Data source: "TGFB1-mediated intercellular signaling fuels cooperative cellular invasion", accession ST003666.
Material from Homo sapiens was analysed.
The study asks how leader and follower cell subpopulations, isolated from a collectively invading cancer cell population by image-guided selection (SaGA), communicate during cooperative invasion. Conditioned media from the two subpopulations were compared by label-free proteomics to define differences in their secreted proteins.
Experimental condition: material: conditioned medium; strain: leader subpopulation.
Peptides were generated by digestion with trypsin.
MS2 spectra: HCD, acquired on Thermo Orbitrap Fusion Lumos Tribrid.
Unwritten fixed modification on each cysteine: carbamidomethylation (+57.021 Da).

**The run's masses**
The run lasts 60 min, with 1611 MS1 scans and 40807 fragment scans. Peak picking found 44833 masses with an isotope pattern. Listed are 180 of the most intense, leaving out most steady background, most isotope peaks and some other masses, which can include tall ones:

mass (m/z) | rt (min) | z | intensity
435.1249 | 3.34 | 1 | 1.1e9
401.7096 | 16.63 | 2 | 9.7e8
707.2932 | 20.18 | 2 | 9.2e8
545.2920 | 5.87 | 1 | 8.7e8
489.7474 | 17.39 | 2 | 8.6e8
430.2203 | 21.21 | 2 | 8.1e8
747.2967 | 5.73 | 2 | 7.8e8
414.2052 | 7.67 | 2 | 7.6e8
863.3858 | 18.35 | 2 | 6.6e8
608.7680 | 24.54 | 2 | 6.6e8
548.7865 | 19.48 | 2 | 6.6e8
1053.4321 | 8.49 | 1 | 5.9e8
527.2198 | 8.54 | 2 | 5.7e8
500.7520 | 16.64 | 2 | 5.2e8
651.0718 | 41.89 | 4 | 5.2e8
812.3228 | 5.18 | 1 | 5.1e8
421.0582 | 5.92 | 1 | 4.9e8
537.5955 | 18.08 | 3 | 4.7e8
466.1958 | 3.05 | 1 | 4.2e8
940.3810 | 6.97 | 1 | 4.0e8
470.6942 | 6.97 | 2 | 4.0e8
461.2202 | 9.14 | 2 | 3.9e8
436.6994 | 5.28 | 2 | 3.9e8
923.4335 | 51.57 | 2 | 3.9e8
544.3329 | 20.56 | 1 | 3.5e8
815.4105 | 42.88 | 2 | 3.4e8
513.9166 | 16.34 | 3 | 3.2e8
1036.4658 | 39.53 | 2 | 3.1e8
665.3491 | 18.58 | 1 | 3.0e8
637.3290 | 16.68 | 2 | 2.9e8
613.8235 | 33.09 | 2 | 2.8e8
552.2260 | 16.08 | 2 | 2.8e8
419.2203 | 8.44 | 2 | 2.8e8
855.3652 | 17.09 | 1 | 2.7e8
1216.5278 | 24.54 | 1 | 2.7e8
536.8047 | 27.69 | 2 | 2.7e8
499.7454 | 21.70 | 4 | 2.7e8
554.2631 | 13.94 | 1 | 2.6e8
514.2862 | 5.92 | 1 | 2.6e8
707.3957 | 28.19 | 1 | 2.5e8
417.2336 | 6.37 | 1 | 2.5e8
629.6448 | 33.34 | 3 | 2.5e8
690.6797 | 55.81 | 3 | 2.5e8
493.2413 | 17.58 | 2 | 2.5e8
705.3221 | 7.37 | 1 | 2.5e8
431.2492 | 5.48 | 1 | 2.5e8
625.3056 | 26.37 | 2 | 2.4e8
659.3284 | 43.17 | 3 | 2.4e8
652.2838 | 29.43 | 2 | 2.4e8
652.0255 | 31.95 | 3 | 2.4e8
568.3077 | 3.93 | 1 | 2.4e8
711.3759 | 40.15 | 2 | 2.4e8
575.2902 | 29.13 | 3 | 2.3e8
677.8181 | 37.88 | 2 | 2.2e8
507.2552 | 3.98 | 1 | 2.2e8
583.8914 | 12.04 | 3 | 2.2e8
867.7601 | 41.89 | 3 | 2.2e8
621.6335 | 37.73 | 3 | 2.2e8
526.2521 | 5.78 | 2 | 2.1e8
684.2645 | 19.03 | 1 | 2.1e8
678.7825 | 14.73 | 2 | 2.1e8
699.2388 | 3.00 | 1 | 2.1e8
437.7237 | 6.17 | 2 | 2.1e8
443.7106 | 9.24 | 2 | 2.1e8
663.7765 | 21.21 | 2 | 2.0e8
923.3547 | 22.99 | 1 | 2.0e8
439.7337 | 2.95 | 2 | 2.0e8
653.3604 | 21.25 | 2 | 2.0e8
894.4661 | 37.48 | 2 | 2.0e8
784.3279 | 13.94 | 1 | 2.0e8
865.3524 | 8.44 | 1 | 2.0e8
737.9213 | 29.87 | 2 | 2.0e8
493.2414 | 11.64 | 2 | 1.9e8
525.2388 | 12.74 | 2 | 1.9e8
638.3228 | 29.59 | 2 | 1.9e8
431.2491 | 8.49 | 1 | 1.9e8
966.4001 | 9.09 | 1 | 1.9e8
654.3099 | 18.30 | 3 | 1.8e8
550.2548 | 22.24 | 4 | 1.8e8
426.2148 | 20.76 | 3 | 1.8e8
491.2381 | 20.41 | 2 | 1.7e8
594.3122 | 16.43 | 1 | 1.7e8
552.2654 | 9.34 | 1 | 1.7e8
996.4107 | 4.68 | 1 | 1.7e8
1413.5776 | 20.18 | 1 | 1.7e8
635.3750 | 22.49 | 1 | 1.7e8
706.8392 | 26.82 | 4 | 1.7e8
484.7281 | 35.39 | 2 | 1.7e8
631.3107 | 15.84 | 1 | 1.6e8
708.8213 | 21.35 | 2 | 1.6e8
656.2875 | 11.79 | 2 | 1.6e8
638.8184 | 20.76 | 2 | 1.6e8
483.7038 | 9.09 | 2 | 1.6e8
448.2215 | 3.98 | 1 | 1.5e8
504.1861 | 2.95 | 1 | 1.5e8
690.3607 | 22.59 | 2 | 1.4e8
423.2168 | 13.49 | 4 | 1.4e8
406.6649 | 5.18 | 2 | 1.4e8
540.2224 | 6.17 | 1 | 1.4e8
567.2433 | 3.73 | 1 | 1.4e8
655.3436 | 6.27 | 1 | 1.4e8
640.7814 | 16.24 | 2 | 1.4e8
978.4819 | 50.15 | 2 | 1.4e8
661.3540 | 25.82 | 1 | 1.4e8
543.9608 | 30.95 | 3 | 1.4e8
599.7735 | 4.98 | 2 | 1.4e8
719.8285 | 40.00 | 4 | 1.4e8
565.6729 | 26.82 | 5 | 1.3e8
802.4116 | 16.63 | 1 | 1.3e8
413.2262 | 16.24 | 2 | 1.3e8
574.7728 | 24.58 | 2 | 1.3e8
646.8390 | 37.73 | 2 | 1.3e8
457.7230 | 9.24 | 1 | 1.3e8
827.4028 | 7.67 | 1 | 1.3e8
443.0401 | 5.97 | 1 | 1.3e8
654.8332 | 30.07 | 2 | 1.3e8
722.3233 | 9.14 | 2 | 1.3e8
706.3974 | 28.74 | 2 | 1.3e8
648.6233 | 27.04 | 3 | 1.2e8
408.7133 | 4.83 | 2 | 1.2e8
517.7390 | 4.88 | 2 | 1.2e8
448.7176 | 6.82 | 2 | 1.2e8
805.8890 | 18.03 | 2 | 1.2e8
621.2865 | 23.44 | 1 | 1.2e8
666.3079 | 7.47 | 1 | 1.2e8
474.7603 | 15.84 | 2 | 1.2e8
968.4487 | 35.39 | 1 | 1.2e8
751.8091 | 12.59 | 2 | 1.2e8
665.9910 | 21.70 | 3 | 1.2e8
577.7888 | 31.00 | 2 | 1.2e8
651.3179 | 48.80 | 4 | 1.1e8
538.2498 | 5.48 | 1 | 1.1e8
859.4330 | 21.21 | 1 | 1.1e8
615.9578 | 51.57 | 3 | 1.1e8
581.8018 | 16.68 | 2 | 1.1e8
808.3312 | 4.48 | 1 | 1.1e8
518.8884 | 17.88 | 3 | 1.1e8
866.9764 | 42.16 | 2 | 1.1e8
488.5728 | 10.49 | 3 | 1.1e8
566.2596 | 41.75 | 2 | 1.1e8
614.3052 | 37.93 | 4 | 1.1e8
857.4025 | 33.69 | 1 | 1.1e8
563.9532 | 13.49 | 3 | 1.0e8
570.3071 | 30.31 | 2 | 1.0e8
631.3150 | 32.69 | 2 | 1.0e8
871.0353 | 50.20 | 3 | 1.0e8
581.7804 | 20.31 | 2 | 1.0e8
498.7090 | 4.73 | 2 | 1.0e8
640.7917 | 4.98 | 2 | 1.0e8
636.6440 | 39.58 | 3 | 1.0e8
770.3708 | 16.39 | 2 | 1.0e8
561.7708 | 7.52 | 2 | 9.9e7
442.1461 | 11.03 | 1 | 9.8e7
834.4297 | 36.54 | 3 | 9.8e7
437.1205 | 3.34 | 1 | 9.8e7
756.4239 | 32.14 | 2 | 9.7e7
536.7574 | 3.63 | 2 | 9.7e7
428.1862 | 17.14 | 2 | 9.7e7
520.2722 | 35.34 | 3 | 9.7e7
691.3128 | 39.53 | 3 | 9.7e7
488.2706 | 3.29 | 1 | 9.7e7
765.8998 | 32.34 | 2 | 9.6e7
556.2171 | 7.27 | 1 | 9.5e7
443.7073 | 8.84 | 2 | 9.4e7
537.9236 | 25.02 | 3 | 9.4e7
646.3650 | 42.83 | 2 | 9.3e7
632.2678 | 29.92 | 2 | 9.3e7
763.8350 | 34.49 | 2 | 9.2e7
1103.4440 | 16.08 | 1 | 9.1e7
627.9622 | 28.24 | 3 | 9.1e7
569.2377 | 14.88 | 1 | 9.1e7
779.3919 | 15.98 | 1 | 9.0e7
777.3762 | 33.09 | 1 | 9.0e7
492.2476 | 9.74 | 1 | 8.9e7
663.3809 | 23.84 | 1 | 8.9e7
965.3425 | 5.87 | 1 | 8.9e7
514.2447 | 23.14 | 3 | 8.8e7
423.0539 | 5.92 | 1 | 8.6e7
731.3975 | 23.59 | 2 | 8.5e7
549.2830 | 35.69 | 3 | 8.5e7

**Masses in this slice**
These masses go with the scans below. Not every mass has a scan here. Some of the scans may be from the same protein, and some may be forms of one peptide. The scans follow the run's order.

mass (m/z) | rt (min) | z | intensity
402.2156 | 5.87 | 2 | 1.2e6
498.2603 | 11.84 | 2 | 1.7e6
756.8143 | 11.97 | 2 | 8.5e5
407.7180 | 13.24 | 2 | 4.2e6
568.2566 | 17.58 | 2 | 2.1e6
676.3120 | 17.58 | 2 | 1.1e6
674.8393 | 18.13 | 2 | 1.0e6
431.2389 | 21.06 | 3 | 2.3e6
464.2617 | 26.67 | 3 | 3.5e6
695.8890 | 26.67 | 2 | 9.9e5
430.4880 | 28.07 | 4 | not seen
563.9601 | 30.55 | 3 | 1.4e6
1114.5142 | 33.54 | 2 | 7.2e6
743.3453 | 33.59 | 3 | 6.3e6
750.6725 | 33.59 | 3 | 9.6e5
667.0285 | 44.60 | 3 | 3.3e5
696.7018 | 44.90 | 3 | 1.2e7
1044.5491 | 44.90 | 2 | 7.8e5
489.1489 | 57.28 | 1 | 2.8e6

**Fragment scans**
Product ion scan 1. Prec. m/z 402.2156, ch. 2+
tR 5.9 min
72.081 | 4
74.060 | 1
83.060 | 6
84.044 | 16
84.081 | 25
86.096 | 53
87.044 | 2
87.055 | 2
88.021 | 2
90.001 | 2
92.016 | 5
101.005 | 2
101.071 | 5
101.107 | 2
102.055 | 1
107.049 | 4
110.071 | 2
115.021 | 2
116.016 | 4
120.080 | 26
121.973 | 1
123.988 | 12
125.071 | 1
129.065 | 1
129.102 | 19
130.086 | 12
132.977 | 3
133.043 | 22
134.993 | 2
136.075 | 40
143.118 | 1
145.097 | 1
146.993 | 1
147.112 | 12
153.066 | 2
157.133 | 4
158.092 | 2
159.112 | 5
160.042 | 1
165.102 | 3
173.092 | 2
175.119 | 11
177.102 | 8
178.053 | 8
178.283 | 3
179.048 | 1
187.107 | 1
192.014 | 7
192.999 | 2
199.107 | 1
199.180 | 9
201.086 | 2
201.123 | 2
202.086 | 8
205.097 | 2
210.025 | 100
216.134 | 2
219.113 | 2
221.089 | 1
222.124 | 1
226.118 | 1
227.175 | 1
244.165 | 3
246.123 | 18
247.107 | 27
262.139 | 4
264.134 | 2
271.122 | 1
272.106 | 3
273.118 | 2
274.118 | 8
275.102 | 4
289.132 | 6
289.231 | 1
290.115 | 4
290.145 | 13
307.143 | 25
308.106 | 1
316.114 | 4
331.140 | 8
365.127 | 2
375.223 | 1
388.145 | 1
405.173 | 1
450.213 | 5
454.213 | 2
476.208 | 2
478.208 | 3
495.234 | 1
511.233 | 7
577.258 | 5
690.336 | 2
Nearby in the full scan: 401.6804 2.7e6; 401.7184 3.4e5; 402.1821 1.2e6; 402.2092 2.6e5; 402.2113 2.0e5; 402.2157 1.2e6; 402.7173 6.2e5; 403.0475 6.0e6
Matches:
1. LLTADDR, 85%
Source protein: Fructose-bisphosphate aldolase A (ALDOA, P04075)
Matched peaks:
- immonium T, 74.060
- immonium L/I, 86.096
- y1-NH3, 158.092
- y1, 175.119
- a2, 199.180
- b2, 227.175
- y2-NH3, 273.118
- y5++, 289.132
- y2, 290.145
- y3-NH3, 388.145
- y3, 405.173
- y4, 476.208
- y5, 577.258
- y6, 690.336

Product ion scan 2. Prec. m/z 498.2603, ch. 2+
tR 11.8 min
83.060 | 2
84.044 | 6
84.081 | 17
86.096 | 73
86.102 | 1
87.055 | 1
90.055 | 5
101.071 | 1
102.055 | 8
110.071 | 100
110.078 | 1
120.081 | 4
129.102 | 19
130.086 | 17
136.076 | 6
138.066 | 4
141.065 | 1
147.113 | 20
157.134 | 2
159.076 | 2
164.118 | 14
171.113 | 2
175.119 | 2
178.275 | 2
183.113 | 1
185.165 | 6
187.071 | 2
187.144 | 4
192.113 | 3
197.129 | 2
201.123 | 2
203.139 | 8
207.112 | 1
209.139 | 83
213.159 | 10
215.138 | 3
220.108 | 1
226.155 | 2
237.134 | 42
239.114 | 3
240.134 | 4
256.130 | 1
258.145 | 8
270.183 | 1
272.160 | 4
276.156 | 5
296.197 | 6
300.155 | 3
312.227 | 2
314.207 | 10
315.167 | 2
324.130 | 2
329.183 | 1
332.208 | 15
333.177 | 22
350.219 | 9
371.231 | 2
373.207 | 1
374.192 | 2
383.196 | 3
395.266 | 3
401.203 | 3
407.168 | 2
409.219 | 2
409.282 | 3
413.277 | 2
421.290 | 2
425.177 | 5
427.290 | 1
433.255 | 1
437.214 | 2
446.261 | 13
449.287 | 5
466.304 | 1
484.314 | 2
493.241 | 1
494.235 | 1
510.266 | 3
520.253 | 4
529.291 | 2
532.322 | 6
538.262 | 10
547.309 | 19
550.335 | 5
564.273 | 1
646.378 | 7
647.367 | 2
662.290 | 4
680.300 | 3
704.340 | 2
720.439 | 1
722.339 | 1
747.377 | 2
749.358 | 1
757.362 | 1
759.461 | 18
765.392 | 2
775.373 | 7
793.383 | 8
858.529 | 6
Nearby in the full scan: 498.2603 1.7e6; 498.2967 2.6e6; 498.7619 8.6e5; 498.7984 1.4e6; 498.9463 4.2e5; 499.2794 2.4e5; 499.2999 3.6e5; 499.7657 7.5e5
Matches:
1. IGEHTPSALA, 85%
Source protein: Fructose-bisphosphate aldolase A (ALDOA, P04075)
Matched peaks:
- immonium E-H2O, 84.044
- immonium L/I, 86.096
- y1, 90.055
- immonium E, 102.055
- immonium H, 110.071
- b2, 171.113
- y2, 203.139
- int. PSA, 256.130
- a3, 272.160
- b3, 300.155
- int. GEH, 324.130
- a4, 409.219
- int. GEHT, 425.177
- b4, 437.214
- a5, 510.266
- b5-H2O, 520.253
- b5, 538.262
- b7-H2O, 704.340
- a8, 765.392
- b8-H2O, 775.373
- b8, 793.383

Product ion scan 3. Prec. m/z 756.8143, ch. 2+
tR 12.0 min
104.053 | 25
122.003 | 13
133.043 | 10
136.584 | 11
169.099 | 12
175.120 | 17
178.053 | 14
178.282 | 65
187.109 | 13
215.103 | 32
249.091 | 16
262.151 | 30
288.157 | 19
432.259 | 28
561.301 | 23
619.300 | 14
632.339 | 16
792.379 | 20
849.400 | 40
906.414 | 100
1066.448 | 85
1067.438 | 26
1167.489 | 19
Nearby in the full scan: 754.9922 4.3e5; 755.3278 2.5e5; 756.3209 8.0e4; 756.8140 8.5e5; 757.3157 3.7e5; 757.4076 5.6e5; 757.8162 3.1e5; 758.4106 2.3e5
Matches:
1. VDMTCGGCAEAVSR, 99%
Source protein: Copper transport protein ATOX1 (ATOX1, O00244)
Matched peaks:
- immonium M, 104.053
- immonium C(cam), 133.043
- y1, 175.120
- a2, 187.109
- b2, 215.103
- y2, 262.151
- y4, 432.259
- y5, 561.301
- y6, 632.339
- y7, 792.379
- y8, 849.400
- y9, 906.414
- y10, 1066.448
- y11, 1167.489

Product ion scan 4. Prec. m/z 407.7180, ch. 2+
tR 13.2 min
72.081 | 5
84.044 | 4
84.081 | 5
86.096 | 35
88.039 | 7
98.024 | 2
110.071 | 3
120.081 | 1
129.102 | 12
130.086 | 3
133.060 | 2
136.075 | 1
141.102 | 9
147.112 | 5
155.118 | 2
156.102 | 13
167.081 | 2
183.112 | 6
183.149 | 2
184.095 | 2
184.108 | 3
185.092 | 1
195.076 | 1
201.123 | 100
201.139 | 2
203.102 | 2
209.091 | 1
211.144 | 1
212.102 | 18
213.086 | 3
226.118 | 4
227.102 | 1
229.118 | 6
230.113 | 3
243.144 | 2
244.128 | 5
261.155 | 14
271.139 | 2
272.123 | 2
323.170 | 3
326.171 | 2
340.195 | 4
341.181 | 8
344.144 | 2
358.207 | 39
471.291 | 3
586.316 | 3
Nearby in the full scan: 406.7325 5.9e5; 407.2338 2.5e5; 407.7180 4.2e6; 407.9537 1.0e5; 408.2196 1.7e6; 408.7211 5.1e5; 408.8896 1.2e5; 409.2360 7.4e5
Matches:
1. DIDLPNK, 98%
Source protein: Copper transport protein ATOX1 (ATOX1, O00244)
Matched peaks:
- immonium K-NH3, 84.081
- immonium L/I, 86.096
- a1, 88.039
- y1-H2O, 129.102
- y1-NH3, 130.086
- y1, 147.112
- int. LP-CO, 183.149
- int. PN-CO, 184.108
- a2, 201.123
- int. LP, 211.144
- int. PN, 212.102
- b2, 229.118
- y2-H2O, 243.144
- y2-NH3, 244.128
- y2, 261.155
- int. DLP, 326.171
- y3-H2O, 340.195
- y3-NH3, 341.181
- b3, 344.144
- y3, 358.207
- y4, 471.291
- y5, 586.316

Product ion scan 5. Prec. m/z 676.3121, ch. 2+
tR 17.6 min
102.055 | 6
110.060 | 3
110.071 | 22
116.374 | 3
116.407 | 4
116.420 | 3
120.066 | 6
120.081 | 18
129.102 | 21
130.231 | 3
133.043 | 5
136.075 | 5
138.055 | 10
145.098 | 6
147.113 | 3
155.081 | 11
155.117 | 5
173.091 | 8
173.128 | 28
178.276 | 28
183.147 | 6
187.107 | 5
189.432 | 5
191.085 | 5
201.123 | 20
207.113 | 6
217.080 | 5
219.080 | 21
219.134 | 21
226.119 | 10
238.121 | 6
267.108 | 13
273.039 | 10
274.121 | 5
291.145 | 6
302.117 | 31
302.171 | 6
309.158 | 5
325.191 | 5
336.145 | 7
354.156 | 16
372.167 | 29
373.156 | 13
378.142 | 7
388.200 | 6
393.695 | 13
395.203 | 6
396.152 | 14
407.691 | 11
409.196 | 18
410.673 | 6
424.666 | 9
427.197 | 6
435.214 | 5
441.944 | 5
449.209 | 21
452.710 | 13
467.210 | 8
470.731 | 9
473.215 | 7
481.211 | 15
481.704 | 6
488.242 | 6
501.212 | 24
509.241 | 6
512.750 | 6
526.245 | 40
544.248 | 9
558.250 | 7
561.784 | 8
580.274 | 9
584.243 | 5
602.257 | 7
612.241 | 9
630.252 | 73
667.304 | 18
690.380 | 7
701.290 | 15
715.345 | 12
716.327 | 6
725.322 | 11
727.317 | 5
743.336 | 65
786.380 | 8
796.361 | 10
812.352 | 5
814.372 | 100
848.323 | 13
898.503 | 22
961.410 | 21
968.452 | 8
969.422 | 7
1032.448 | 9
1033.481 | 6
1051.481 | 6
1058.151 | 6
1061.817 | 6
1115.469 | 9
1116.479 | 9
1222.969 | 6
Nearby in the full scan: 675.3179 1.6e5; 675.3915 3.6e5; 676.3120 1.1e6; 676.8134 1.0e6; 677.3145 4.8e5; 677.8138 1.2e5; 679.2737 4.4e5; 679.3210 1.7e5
Matches:
1. FSHEEIAM[+15.9949]ATVT, 99%
Source protein: Fructose-bisphosphate aldolase A (ALDOA, P04075)
Matched peaks:
- y1-H2O, 102.055
- immonium H, 110.071
- y1, 120.066
- immonium F, 120.081
- int. AT-CO, 145.098
- int. AT-H2O, 155.081
- int. AT, 173.091
- int. AM[+15.9949]-CO, 191.085
- y2-H2O, 201.123
- a2, 207.113
- int. AM[+15.9949], 219.080
- y2, 219.134
- int. HE, 267.108
- y3-H2O, 302.171
- b3-H2O, 354.156
- b3, 372.167
- int. HEE-H2O, 378.142
- int. HEE, 396.152
- b7++, 407.691
- a4, 473.215
- b8++, 481.211
- b4, 501.212
- b10-H2O++, 558.250
- a5, 602.257
- b5-H2O, 612.241
- b5, 630.252
- parent-H2O++, 667.304
- a6, 715.345
- b6-H2O, 725.322
- b6, 743.336
- a7, 786.380
- b7-H2O, 796.361
- b7, 814.372
- b8, 961.410
- b9-CH4SO, 968.452
- b9, 1032.448

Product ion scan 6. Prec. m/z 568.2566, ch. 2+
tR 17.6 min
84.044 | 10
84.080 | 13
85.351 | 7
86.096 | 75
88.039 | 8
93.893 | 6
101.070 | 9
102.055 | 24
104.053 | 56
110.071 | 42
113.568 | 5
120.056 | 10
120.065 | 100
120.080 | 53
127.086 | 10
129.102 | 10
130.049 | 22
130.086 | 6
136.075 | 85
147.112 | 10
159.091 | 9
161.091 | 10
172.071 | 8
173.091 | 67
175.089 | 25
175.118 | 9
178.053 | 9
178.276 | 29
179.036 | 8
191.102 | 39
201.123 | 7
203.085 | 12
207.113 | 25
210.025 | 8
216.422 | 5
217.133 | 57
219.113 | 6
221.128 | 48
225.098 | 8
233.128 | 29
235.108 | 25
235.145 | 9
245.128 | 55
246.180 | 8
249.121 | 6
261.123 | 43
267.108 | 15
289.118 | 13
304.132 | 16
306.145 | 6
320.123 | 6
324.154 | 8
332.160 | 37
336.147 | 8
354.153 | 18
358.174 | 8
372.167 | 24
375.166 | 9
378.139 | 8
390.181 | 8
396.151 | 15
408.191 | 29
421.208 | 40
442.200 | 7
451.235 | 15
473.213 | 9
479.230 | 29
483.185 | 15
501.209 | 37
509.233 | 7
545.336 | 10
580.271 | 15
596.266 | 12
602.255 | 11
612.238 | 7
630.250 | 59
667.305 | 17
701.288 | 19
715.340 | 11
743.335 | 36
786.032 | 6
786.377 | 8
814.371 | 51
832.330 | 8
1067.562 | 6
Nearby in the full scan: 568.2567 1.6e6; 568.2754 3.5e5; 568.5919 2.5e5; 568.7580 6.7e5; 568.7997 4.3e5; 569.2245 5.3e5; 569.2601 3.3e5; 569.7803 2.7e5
Compared with scan 5, the neutral mass is about 216.11 Da lighter. The two peak together, so the shorter may have broken off the longer in the ion source. Recurring here: that scan's b3, b4, b5, b6, b7 and y1.
Matches:
1. FSHEEIAMAT, 99%
Source protein: Fructose-bisphosphate aldolase A (ALDOA, P04075)
Matched peaks:
- immonium E-H2O, 84.044
- immonium L/I, 86.096
- y1-H2O, 102.055
- immonium M, 104.053
- immonium H, 110.071
- y1, 120.065
- immonium F, 120.080
- y2-H2O, 173.091
- int. AM-CO, 175.089
- y2, 191.102
- int. AM, 203.085
- a2, 207.113
- int. SH, 225.098
- b2, 235.108
- int. HE, 267.108
- y3-H2O, 304.132
- b3-H2O, 354.153
- b3, 372.167
- y4-H2O, 375.166
- int. HEE-H2O, 378.139
- int. HEE, 396.151
- y8-H2O++, 442.200
- b8++, 473.213
- int. SHEE, 483.185
- b4, 501.209
- int. HEEI, 509.233
- a5, 602.255
- b5-H2O, 612.238
- b5, 630.250
- a6, 715.340
- b6, 743.335
- a7, 786.377
- b7, 814.371

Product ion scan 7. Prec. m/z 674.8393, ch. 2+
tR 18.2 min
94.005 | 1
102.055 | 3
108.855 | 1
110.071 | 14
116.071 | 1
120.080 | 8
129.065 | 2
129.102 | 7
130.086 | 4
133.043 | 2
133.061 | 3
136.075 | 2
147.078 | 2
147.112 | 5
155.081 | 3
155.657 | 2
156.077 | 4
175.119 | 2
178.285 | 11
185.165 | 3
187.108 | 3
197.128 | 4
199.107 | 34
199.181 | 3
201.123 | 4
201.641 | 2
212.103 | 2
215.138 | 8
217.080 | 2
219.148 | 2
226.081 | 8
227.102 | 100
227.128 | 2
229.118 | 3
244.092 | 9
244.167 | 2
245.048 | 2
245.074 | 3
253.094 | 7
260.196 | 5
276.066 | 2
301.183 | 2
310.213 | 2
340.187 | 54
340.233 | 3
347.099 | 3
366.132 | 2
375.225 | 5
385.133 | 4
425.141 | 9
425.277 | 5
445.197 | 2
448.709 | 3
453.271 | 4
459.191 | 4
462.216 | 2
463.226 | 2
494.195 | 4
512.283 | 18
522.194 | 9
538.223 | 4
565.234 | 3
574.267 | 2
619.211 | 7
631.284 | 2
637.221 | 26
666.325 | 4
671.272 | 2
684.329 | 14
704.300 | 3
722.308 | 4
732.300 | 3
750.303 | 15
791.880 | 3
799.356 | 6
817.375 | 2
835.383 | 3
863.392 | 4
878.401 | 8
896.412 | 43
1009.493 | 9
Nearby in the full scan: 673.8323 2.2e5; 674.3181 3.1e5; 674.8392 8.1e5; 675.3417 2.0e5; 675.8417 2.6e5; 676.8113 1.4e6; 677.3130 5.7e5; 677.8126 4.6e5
Matches:
1. PEILPDGDHDLK, 99%
Source protein: Fructose-bisphosphate aldolase A (ALDOA, P04075) (or a close relative)
Matched peaks:
- immonium E, 102.055
- immonium H, 110.071
- y1-H2O, 129.102
- y1-NH3, 130.086
- y1, 147.112
- a2, 199.107
- int. DL-CO, 201.123
- b2, 227.102
- int. DL, 229.118
- int. DH, 253.094
- y2, 260.196
- b3, 340.187
- y3, 375.225
- int. PDGD, 385.133
- int. DGDH, 425.141
- a4, 425.277
- y8++, 448.709
- b4, 453.271
- y4, 512.283
- int. PDGDH, 522.194
- int. PDGDHD, 637.221
- parent-NH3++, 666.325
- y6, 684.329
- y7, 799.356
- y8-H2O, 878.401
- y8, 896.412
- y9, 1009.493

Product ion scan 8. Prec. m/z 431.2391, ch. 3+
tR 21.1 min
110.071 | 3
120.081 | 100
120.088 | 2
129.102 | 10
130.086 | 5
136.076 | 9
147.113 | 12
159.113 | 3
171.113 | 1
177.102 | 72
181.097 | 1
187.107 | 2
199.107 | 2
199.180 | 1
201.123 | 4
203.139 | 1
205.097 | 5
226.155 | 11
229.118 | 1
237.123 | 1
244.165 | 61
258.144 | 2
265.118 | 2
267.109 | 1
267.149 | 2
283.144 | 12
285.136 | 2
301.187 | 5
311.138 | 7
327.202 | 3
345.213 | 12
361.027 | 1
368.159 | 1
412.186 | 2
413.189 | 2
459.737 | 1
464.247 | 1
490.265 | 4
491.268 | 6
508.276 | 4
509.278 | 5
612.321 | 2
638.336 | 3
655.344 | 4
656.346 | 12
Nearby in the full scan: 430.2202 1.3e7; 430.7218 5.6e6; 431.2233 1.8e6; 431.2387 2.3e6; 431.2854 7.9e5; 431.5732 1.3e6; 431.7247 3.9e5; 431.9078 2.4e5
Matches:
1. ILFHETLYQK, 45%
Source protein: Fructose-bisphosphate aldolase A (ALDOA, P04075) (or a close relative), if the peptide is right
Matched peaks:
- immonium H, 110.071
- immonium F, 120.081
- y1-H2O, 129.102
- y1-NH3, 130.086
- immonium Y, 136.076
- y1, 147.113
- a2, 199.180
- y2-NH3, 258.144
- int. HET, 368.159
- y7++, 459.737
- b8++, 509.278

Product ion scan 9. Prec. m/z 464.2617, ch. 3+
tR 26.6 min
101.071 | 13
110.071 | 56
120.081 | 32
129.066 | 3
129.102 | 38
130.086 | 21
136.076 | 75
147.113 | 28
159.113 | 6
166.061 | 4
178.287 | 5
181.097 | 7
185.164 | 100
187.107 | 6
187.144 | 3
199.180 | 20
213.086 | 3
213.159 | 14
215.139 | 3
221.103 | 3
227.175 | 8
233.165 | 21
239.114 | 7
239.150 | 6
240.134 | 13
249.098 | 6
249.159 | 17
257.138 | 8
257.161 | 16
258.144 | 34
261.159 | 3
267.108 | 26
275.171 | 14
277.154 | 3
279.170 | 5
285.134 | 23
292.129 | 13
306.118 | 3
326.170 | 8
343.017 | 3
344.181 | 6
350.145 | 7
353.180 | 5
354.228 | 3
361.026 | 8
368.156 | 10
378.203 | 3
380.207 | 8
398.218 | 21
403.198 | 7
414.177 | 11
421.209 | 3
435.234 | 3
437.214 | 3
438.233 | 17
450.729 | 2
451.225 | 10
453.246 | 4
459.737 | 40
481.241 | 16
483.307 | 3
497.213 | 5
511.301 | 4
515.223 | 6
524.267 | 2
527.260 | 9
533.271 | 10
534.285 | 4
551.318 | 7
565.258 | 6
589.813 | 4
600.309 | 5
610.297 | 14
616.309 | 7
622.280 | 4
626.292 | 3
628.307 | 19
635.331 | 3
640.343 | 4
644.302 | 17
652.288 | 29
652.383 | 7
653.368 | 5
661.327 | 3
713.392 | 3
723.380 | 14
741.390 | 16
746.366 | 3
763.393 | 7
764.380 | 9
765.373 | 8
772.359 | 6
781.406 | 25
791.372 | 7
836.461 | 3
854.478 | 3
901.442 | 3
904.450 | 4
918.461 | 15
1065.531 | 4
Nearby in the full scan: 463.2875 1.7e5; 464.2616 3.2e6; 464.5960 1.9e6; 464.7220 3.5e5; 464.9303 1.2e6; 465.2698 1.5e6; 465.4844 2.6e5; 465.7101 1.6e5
Matches:
1. VILFHETLYQK, 99%
Source protein: Fructose-bisphosphate aldolase A (ALDOA, P04075) (or a close relative)
Matched peaks:
- immonium Q, 101.071
- immonium H, 110.071
- immonium F, 120.081
- y1-H2O, 129.102
- y1-NH3, 130.086
- immonium Y, 136.076
- y1, 147.113
- a2, 185.164
- int. TL-CO, 187.144
- int. IL-CO, 199.180
- b2, 213.159
- int. TL, 215.139
- int. IL, 227.175
- int. LF-CO, 233.165
- int. HE-CO, 239.114
- int. HE-H2O, 249.098
- int. LY-CO, 249.159
- int. FH-CO, 257.138
- y2-H2O, 257.161
- y2-NH3, 258.144
- int. LF, 261.159
- int. HE, 267.108
- y2, 275.171
- int. LY, 277.154
- int. FH, 285.134
- int. YQ, 292.129
- int. ETL-H2O, 326.170
- int. ETL, 344.181
- int. HET-H2O, 350.145
- int. HET, 368.156
- int. TLY, 378.203
- int. LFH, 398.218
- int. FHE, 414.177
- y3-NH3, 421.209
- y3, 438.233
- y7-H2O++, 450.729
- y7-NH3++, 451.225
- y7++, 459.737
- int. HETL, 481.241
- int. ILFH, 511.301
- int. FHET, 515.223
- y8-H2O++, 524.267
- int. LFHE, 527.260
- y8++, 533.271
- y4, 551.318
- y9++, 589.813
- y6-H2O, 763.393
- y6-NH3, 764.380
- y6, 781.406
- y7-NH3, 901.442
- y7, 918.461
- y8, 1065.531

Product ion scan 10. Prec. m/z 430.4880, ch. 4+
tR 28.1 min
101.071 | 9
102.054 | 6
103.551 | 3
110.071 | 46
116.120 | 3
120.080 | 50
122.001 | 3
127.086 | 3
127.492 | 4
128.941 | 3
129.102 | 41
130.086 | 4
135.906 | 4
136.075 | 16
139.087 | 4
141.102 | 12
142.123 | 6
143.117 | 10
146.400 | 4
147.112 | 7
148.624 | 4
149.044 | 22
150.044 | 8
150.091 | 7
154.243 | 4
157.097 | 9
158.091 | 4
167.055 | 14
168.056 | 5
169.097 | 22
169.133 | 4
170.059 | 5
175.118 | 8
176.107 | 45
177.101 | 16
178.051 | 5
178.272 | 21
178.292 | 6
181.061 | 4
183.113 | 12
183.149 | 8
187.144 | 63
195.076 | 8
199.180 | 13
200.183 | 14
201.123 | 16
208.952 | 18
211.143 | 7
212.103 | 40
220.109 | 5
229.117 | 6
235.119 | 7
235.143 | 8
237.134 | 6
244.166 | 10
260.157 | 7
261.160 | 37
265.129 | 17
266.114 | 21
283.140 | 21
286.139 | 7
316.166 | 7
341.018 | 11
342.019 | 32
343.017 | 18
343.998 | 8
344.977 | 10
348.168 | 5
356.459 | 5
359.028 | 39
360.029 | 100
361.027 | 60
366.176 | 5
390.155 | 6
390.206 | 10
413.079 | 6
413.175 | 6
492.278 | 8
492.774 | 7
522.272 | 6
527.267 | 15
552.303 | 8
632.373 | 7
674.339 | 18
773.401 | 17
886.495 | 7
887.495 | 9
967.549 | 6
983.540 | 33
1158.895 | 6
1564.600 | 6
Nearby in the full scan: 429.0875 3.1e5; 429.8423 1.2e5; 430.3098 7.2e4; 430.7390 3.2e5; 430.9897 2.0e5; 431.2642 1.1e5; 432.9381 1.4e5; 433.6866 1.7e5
Matches:
1. TLGVEVHPLVFHTNR, 98%
Source protein: GTP-binding nuclear protein Ran (RAN, P62826)
Matched peaks:
- immonium E, 102.054
- immonium H, 110.071
- immonium F, 120.080
- y1-NH3, 158.091
- y1, 175.118
- a2, 187.144
- a3, 244.166
- int. GVE, 286.139
- int. EVH-H2O, 348.168
- int. EVH, 366.176
- y3, 390.206
- y8++, 492.278
- y4, 527.267
- y5, 674.339
- y6, 773.401
- y7, 886.495
- y8, 983.540

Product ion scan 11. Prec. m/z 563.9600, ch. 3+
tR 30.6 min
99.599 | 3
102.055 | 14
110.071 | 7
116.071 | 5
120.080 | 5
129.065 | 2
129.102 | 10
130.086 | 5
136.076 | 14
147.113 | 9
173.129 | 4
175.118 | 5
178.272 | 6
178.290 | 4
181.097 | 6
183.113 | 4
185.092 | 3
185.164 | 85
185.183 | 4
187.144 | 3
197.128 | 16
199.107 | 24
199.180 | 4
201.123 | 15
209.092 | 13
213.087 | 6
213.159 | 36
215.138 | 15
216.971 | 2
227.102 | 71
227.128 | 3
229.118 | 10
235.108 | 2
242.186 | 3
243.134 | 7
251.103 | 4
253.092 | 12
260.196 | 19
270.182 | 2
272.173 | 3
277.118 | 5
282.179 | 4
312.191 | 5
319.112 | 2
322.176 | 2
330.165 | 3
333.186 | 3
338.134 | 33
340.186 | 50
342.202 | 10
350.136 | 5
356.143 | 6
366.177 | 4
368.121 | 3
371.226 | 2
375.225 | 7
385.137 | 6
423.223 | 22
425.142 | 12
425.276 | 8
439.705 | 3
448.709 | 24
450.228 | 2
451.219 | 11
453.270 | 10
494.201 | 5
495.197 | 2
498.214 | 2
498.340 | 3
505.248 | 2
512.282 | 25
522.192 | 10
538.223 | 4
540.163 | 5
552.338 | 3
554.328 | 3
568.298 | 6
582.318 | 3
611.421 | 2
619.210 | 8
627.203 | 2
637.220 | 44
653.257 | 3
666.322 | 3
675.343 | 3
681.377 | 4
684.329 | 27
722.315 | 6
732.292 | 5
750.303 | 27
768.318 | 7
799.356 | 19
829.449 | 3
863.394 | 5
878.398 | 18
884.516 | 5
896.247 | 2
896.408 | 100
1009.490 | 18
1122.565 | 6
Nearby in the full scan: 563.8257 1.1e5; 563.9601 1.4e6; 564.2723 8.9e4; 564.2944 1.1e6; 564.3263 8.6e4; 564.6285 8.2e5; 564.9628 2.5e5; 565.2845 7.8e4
Compared with scan 7, this peptide measures about 341.19 Da heavier. Recurring here: that scan's y2, y3, y4, y6, y7, y8, y8++ and y9. Moved by the same mass: scan 7's b2 to 568.298 (b5 here), b3 to 681.377 (b6 here).
Matches:
1. IVEPEILPDGDHDLK, 99%
Source protein: Fructose-bisphosphate aldolase A (ALDOA, P04075) (or a close relative)
Matched peaks:
- immonium E, 102.055
- immonium H, 110.071
- y1-H2O, 129.102
- y1-NH3, 130.086
- y1, 147.113
- a2, 185.164
- b2, 213.159
- y2-H2O, 242.186
- y2, 260.196
- int. PEI-H2O, 322.176
- int. EPE-H2O, 338.134
- int. PEI, 340.186
- b3, 342.202
- int. EPE, 356.143
- int. HDL, 366.177
- int. DHD, 368.121
- y3, 375.225
- int. PDGD, 385.137
- int. DGDH, 425.142
- y8-H2O++, 439.705
- y8++, 448.709
- y12+++, 450.228
- int. PEIL, 453.270
- y9++, 505.248
- y4, 512.282
- int. PDGDH, 522.192
- b5, 568.298
- int. PDGDHD, 637.220
- y6-H2O, 666.322
- b6, 681.377
- y6, 684.329
- y7, 799.356
- y8-H2O, 878.398
- y8, 896.408
- y9, 1009.490
- y10, 1122.565

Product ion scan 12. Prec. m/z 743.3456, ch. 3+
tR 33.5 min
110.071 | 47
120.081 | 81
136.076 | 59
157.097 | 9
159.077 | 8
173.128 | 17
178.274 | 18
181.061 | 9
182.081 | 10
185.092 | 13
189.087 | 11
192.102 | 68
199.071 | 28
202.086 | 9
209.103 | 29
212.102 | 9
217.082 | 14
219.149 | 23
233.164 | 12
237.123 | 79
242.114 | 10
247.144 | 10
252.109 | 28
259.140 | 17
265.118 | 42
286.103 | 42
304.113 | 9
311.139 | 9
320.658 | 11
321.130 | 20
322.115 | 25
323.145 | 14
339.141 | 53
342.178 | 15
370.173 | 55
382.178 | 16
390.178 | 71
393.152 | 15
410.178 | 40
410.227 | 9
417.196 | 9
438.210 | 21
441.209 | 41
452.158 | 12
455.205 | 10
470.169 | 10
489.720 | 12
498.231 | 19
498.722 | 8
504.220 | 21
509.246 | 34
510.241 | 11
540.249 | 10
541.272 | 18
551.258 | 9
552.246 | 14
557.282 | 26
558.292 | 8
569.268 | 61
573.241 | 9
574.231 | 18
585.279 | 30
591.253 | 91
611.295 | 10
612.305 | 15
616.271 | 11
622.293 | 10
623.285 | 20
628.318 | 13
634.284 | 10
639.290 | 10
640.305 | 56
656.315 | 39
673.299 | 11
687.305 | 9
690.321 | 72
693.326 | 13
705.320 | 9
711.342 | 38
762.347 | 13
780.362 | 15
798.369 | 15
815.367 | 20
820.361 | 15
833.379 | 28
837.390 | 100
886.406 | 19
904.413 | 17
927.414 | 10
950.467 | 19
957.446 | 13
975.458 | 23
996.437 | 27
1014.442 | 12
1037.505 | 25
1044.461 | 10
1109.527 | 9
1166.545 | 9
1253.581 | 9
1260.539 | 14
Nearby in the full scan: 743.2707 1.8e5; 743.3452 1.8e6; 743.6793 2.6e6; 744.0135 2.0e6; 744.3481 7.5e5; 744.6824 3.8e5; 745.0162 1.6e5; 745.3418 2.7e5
Matches:
1. YTPSGQAGAAASESLFVSNHAY, 99%
Source protein: Fructose-bisphosphate aldolase A (ALDOA, P04075)
Matched peaks:
- immonium H, 110.071
- immonium F, 120.081
- immonium Y, 136.076
- int. PS-CO, 157.097
- int. AS, 159.077
- y1, 182.081
- int. PS, 185.092
- int. SE-CO, 189.087
- int. SE-H2O, 199.071
- int. HA, 209.103
- int. SE, 217.082
- int. FV-CO, 219.149
- a2, 237.123
- int. PSG, 242.114
- int. FV, 247.144
- int. NH, 252.109
- b2, 265.118
- int. SES-H2O, 286.103
- int. SES, 304.113
- int. SNH-H2O, 321.130
- int. NHA, 323.145
- int. SNH, 339.141
- int. PSGQ, 370.173
- y3, 390.178
- int. SNHA, 410.178
- int. SESL, 417.196
- int. VSNH, 438.210
- int. PSGQA, 441.209
- int. PSGQAG, 498.231
- y4, 504.220
- y5-H2O, 573.241
- y5-NH3, 574.231
- y5, 591.253
- b6-H2O, 616.271
- b6, 634.284
- y6-NH3, 673.299
- b7-H2O, 687.305
- y6, 690.321
- b7, 705.320
- b8, 762.347
- b9-H2O, 815.367
- y7-NH3, 820.361
- b9, 833.379
- y7, 837.390
- b10-H2O, 886.406
- b10, 904.413
- y8, 950.467
- b11-H2O, 957.446
- b11, 975.458
- y9, 1037.505
- y10, 1166.545
- y11, 1253.581
- b14-H2O, 1260.539

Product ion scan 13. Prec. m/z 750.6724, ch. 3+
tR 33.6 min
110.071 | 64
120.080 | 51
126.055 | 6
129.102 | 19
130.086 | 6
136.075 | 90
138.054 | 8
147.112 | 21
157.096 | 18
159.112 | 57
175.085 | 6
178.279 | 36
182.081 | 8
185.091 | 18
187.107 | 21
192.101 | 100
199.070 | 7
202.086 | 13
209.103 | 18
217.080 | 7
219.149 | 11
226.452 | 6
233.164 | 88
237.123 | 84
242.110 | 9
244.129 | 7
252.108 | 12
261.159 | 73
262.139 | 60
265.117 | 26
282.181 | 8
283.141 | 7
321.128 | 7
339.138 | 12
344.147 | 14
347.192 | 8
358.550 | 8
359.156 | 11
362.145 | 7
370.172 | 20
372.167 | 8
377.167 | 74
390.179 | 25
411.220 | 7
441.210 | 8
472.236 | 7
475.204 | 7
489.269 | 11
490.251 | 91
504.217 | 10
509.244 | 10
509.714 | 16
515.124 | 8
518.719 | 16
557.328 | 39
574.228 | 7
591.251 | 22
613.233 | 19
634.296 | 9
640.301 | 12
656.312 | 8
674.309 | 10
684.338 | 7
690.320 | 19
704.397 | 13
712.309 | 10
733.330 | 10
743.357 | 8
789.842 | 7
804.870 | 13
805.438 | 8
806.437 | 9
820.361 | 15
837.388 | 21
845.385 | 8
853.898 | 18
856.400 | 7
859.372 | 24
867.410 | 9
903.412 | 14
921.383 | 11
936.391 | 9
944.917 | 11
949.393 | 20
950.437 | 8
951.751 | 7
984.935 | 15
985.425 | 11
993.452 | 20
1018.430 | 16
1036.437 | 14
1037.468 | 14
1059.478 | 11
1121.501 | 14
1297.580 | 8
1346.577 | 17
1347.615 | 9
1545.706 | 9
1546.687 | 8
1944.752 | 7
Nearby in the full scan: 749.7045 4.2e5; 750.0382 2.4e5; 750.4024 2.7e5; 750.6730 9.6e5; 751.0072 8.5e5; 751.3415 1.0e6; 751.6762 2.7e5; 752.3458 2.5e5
Relative to scan 12, the neutral mass is about 21.98 Da heavier. Shared peaks include that scan's b2, b6, y1, y3, y4, y5, y6 and y7.
Matches:
1. YTPSGQAGAAASESLFVSNHAY, carrying a sodium ion in place of a proton (+21.982 Da) at an undetermined site, 90%
Source protein: Fructose-bisphosphate aldolase A (ALDOA, P04075)
Matched peaks:
- immonium H, 110.071
- immonium F, 120.080
- immonium Y, 136.075
- y1, 182.081
- a2, 237.123
- b2, 265.117
- int. SNH-H2O, 321.128
- int. SNH, 339.138
- int. PSGQ, 370.172
- y3-H2O, 372.167
- y3, 390.179
- int. PSGQA, 441.210
- y4, 504.217
- y5-NH3, 574.228
- y5, 591.251
- b6, 634.296
- y6, 690.320
- y7-NH3, 820.361
- y7, 837.388
- y19++, 944.917
- y20-NH3++, 984.935
- y20++, 993.452
- y12, 1346.577
- y15, 1545.706

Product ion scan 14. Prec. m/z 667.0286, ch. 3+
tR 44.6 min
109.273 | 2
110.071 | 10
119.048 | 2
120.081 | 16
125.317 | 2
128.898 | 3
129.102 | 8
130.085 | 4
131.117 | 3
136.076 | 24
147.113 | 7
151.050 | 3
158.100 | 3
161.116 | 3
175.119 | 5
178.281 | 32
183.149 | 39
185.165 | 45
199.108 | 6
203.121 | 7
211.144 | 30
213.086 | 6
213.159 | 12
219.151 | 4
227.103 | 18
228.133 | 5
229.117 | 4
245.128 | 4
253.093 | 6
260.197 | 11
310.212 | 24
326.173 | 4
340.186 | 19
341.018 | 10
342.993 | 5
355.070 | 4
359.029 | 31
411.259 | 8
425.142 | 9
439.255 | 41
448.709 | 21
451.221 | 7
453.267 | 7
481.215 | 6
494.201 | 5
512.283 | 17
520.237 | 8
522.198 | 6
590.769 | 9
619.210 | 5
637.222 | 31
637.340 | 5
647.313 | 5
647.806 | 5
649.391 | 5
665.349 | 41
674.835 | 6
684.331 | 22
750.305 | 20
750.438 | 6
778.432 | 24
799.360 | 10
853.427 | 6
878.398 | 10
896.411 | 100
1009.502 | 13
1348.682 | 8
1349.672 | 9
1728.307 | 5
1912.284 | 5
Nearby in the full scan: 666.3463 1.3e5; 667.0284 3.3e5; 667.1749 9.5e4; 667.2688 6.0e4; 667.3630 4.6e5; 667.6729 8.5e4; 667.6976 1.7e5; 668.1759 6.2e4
Against scan 11, the neutral mass is about 309.21 Da heavier. Shared peaks include scan 11's y1, y2, y4, y6, y7, y8, y8++ and y9.
Matches:
1. IVPIVEPEILPDGDHDLK, 99%
Source protein: Fructose-bisphosphate aldolase A (ALDOA, P04075) (or a close relative)
Matched peaks:
- immonium H, 110.071
- y1-H2O, 129.102
- y1-NH3, 130.085
- y1, 147.113
- a2, 185.165
- b2, 213.159
- y2, 260.197
- b3, 310.212
- int. VEP, 326.173
- int. PEI, 340.186
- int. DGDH, 425.142
- int. PIVE, 439.255
- y8++, 448.709
- y4, 512.283
- int. PDGDH, 522.198
- int. PDGDHD, 637.222
- int. PIVEPE, 665.349
- y12++, 674.835
- y6, 684.331
- y7, 799.360
- y8-H2O, 878.398
- y8, 896.411
- y9, 1009.502
- y12, 1348.682

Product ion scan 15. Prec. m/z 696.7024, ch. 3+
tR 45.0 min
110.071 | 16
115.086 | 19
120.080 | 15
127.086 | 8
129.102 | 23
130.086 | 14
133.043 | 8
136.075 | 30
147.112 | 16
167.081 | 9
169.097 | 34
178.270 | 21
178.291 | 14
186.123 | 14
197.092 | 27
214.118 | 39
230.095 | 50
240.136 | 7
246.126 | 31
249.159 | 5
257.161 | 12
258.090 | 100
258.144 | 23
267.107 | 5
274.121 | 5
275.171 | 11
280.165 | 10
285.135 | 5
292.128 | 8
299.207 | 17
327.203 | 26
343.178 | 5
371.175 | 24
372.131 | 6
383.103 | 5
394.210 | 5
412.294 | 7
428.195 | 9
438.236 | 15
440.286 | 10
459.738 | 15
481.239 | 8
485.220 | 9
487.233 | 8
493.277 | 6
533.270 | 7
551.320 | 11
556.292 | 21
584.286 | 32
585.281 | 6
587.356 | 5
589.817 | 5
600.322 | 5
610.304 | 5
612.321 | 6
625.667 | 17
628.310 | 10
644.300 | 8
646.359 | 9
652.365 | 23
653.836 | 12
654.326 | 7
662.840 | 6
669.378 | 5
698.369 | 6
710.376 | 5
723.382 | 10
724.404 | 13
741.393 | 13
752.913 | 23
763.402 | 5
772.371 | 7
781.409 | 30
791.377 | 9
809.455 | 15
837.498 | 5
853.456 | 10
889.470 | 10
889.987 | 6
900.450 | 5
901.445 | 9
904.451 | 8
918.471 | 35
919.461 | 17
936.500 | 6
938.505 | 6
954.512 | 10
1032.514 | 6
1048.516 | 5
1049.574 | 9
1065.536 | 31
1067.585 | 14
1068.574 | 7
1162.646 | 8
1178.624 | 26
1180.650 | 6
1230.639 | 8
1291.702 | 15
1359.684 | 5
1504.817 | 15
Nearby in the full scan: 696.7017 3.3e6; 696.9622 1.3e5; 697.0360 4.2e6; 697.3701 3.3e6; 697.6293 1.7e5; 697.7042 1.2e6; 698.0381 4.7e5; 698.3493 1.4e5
Against scan 9, this peptide measures about 697.32 Da heavier. Recurring here: that scan's y3, y4, y6, y7, y7++, y8, y8++ and y9++.
Matches:
1. VNPCIGGVILFHETLYQK, 99%
Source protein: Fructose-bisphosphate aldolase A (ALDOA, P04075)
Matched peaks:
- immonium H, 110.071
- immonium F, 120.080
- y1-H2O, 129.102
- y1-NH3, 130.086
- immonium C(cam), 133.043
- immonium Y, 136.075
- y1, 147.112
- a2, 186.123
- b2-NH3, 197.092
- b2, 214.118
- int. PC-CO, 230.095
- int. CI-CO, 246.126
- y2-H2O, 257.161
- int. PC, 258.090
- y2-NH3, 258.144
- int. HE, 267.107
- int. CI, 274.121
- y2, 275.171
- int. FH, 285.135
- int. YQ, 292.128
- int. IGGV, 327.203
- int. PCI, 371.175
- int. NPC, 372.131
- int. PCIG, 428.195
- y3, 438.236
- y7++, 459.738
- int. HETL, 481.239
- int. NPCI, 485.220
- y8++, 533.270
- y4, 551.320
- a5, 556.292
- b5, 584.286
- y9++, 589.817
- y16+++, 625.667
- y10++, 646.359
- y5, 652.365
- y12++, 724.404
- y13++, 752.913
- y6-H2O, 763.402
- y6, 781.409
- y14++, 809.455
- y15++, 889.470
- y7-H2O, 900.450
- y7-NH3, 901.445
- y7, 918.471
- y8-NH3, 1048.516
- y8, 1065.536
- y9, 1178.624
- y10, 1291.702
- y13, 1504.817

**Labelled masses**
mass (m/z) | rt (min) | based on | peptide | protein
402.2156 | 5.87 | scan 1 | LLTADDR | ALDOA
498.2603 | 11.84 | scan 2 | IGEHTPSALA | ALDOA
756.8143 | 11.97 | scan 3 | VDMTCGGCAEAVSR | ATOX1
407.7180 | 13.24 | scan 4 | DIDLPNK | ATOX1
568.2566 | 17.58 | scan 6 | FSHEEIAMAT | ALDOA
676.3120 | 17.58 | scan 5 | FSHEEIAM[+15.9949]ATVT | ALDOA
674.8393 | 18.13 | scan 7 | PEILPDGDHDLK | ALDOA (or a close relative)
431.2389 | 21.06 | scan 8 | ILFHETLYQK (only a guess) | ALDOA (or a close relative), if the peptide is right
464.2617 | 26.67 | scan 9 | VILFHETLYQK | ALDOA (or a close relative)
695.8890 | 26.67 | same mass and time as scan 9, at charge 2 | VILFHETLYQK | ALDOA (or a close relative)
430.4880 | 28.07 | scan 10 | TLGVEVHPLVFHTNR | RAN
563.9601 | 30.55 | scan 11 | IVEPEILPDGDHDLK | ALDOA (or a close relative)
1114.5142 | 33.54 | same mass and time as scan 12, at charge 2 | YTPSGQAGAAASESLFVSNHAY | ALDOA
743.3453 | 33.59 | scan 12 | YTPSGQAGAAASESLFVSNHAY | ALDOA
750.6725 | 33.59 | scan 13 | YTPSGQAGAAASESLFVSNHAY with a sodium ion in place of a proton (+21.982 Da); the site is not settled | ALDOA
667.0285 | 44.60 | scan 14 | IVPIVEPEILPDGDHDLK | ALDOA (or a close relative)
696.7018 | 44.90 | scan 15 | VNPCIGGVILFHETLYQK | ALDOA
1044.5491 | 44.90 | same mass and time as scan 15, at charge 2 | VNPCIGGVILFHETLYQK | ALDOA
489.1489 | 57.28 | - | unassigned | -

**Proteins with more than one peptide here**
- Scans 1, 2, 5, 6, 7, 9, 11, 12, 13, 14 and 15: 10 peptides of Fructose-bisphosphate aldolase A (ALDOA, P04075). These scans cover residues 63-87, 154-163, 183-200, 244-255 and 343-364 of its 364 residues. 4 of the peptides could also come from a close relative. Scan 8 may belong here too.
- Scans 3 and 4: 2 peptides of Copper transport protein ATOX1 (ATOX1, O00244). These scans cover residues 8-21 and 32-38 of its 68 residues.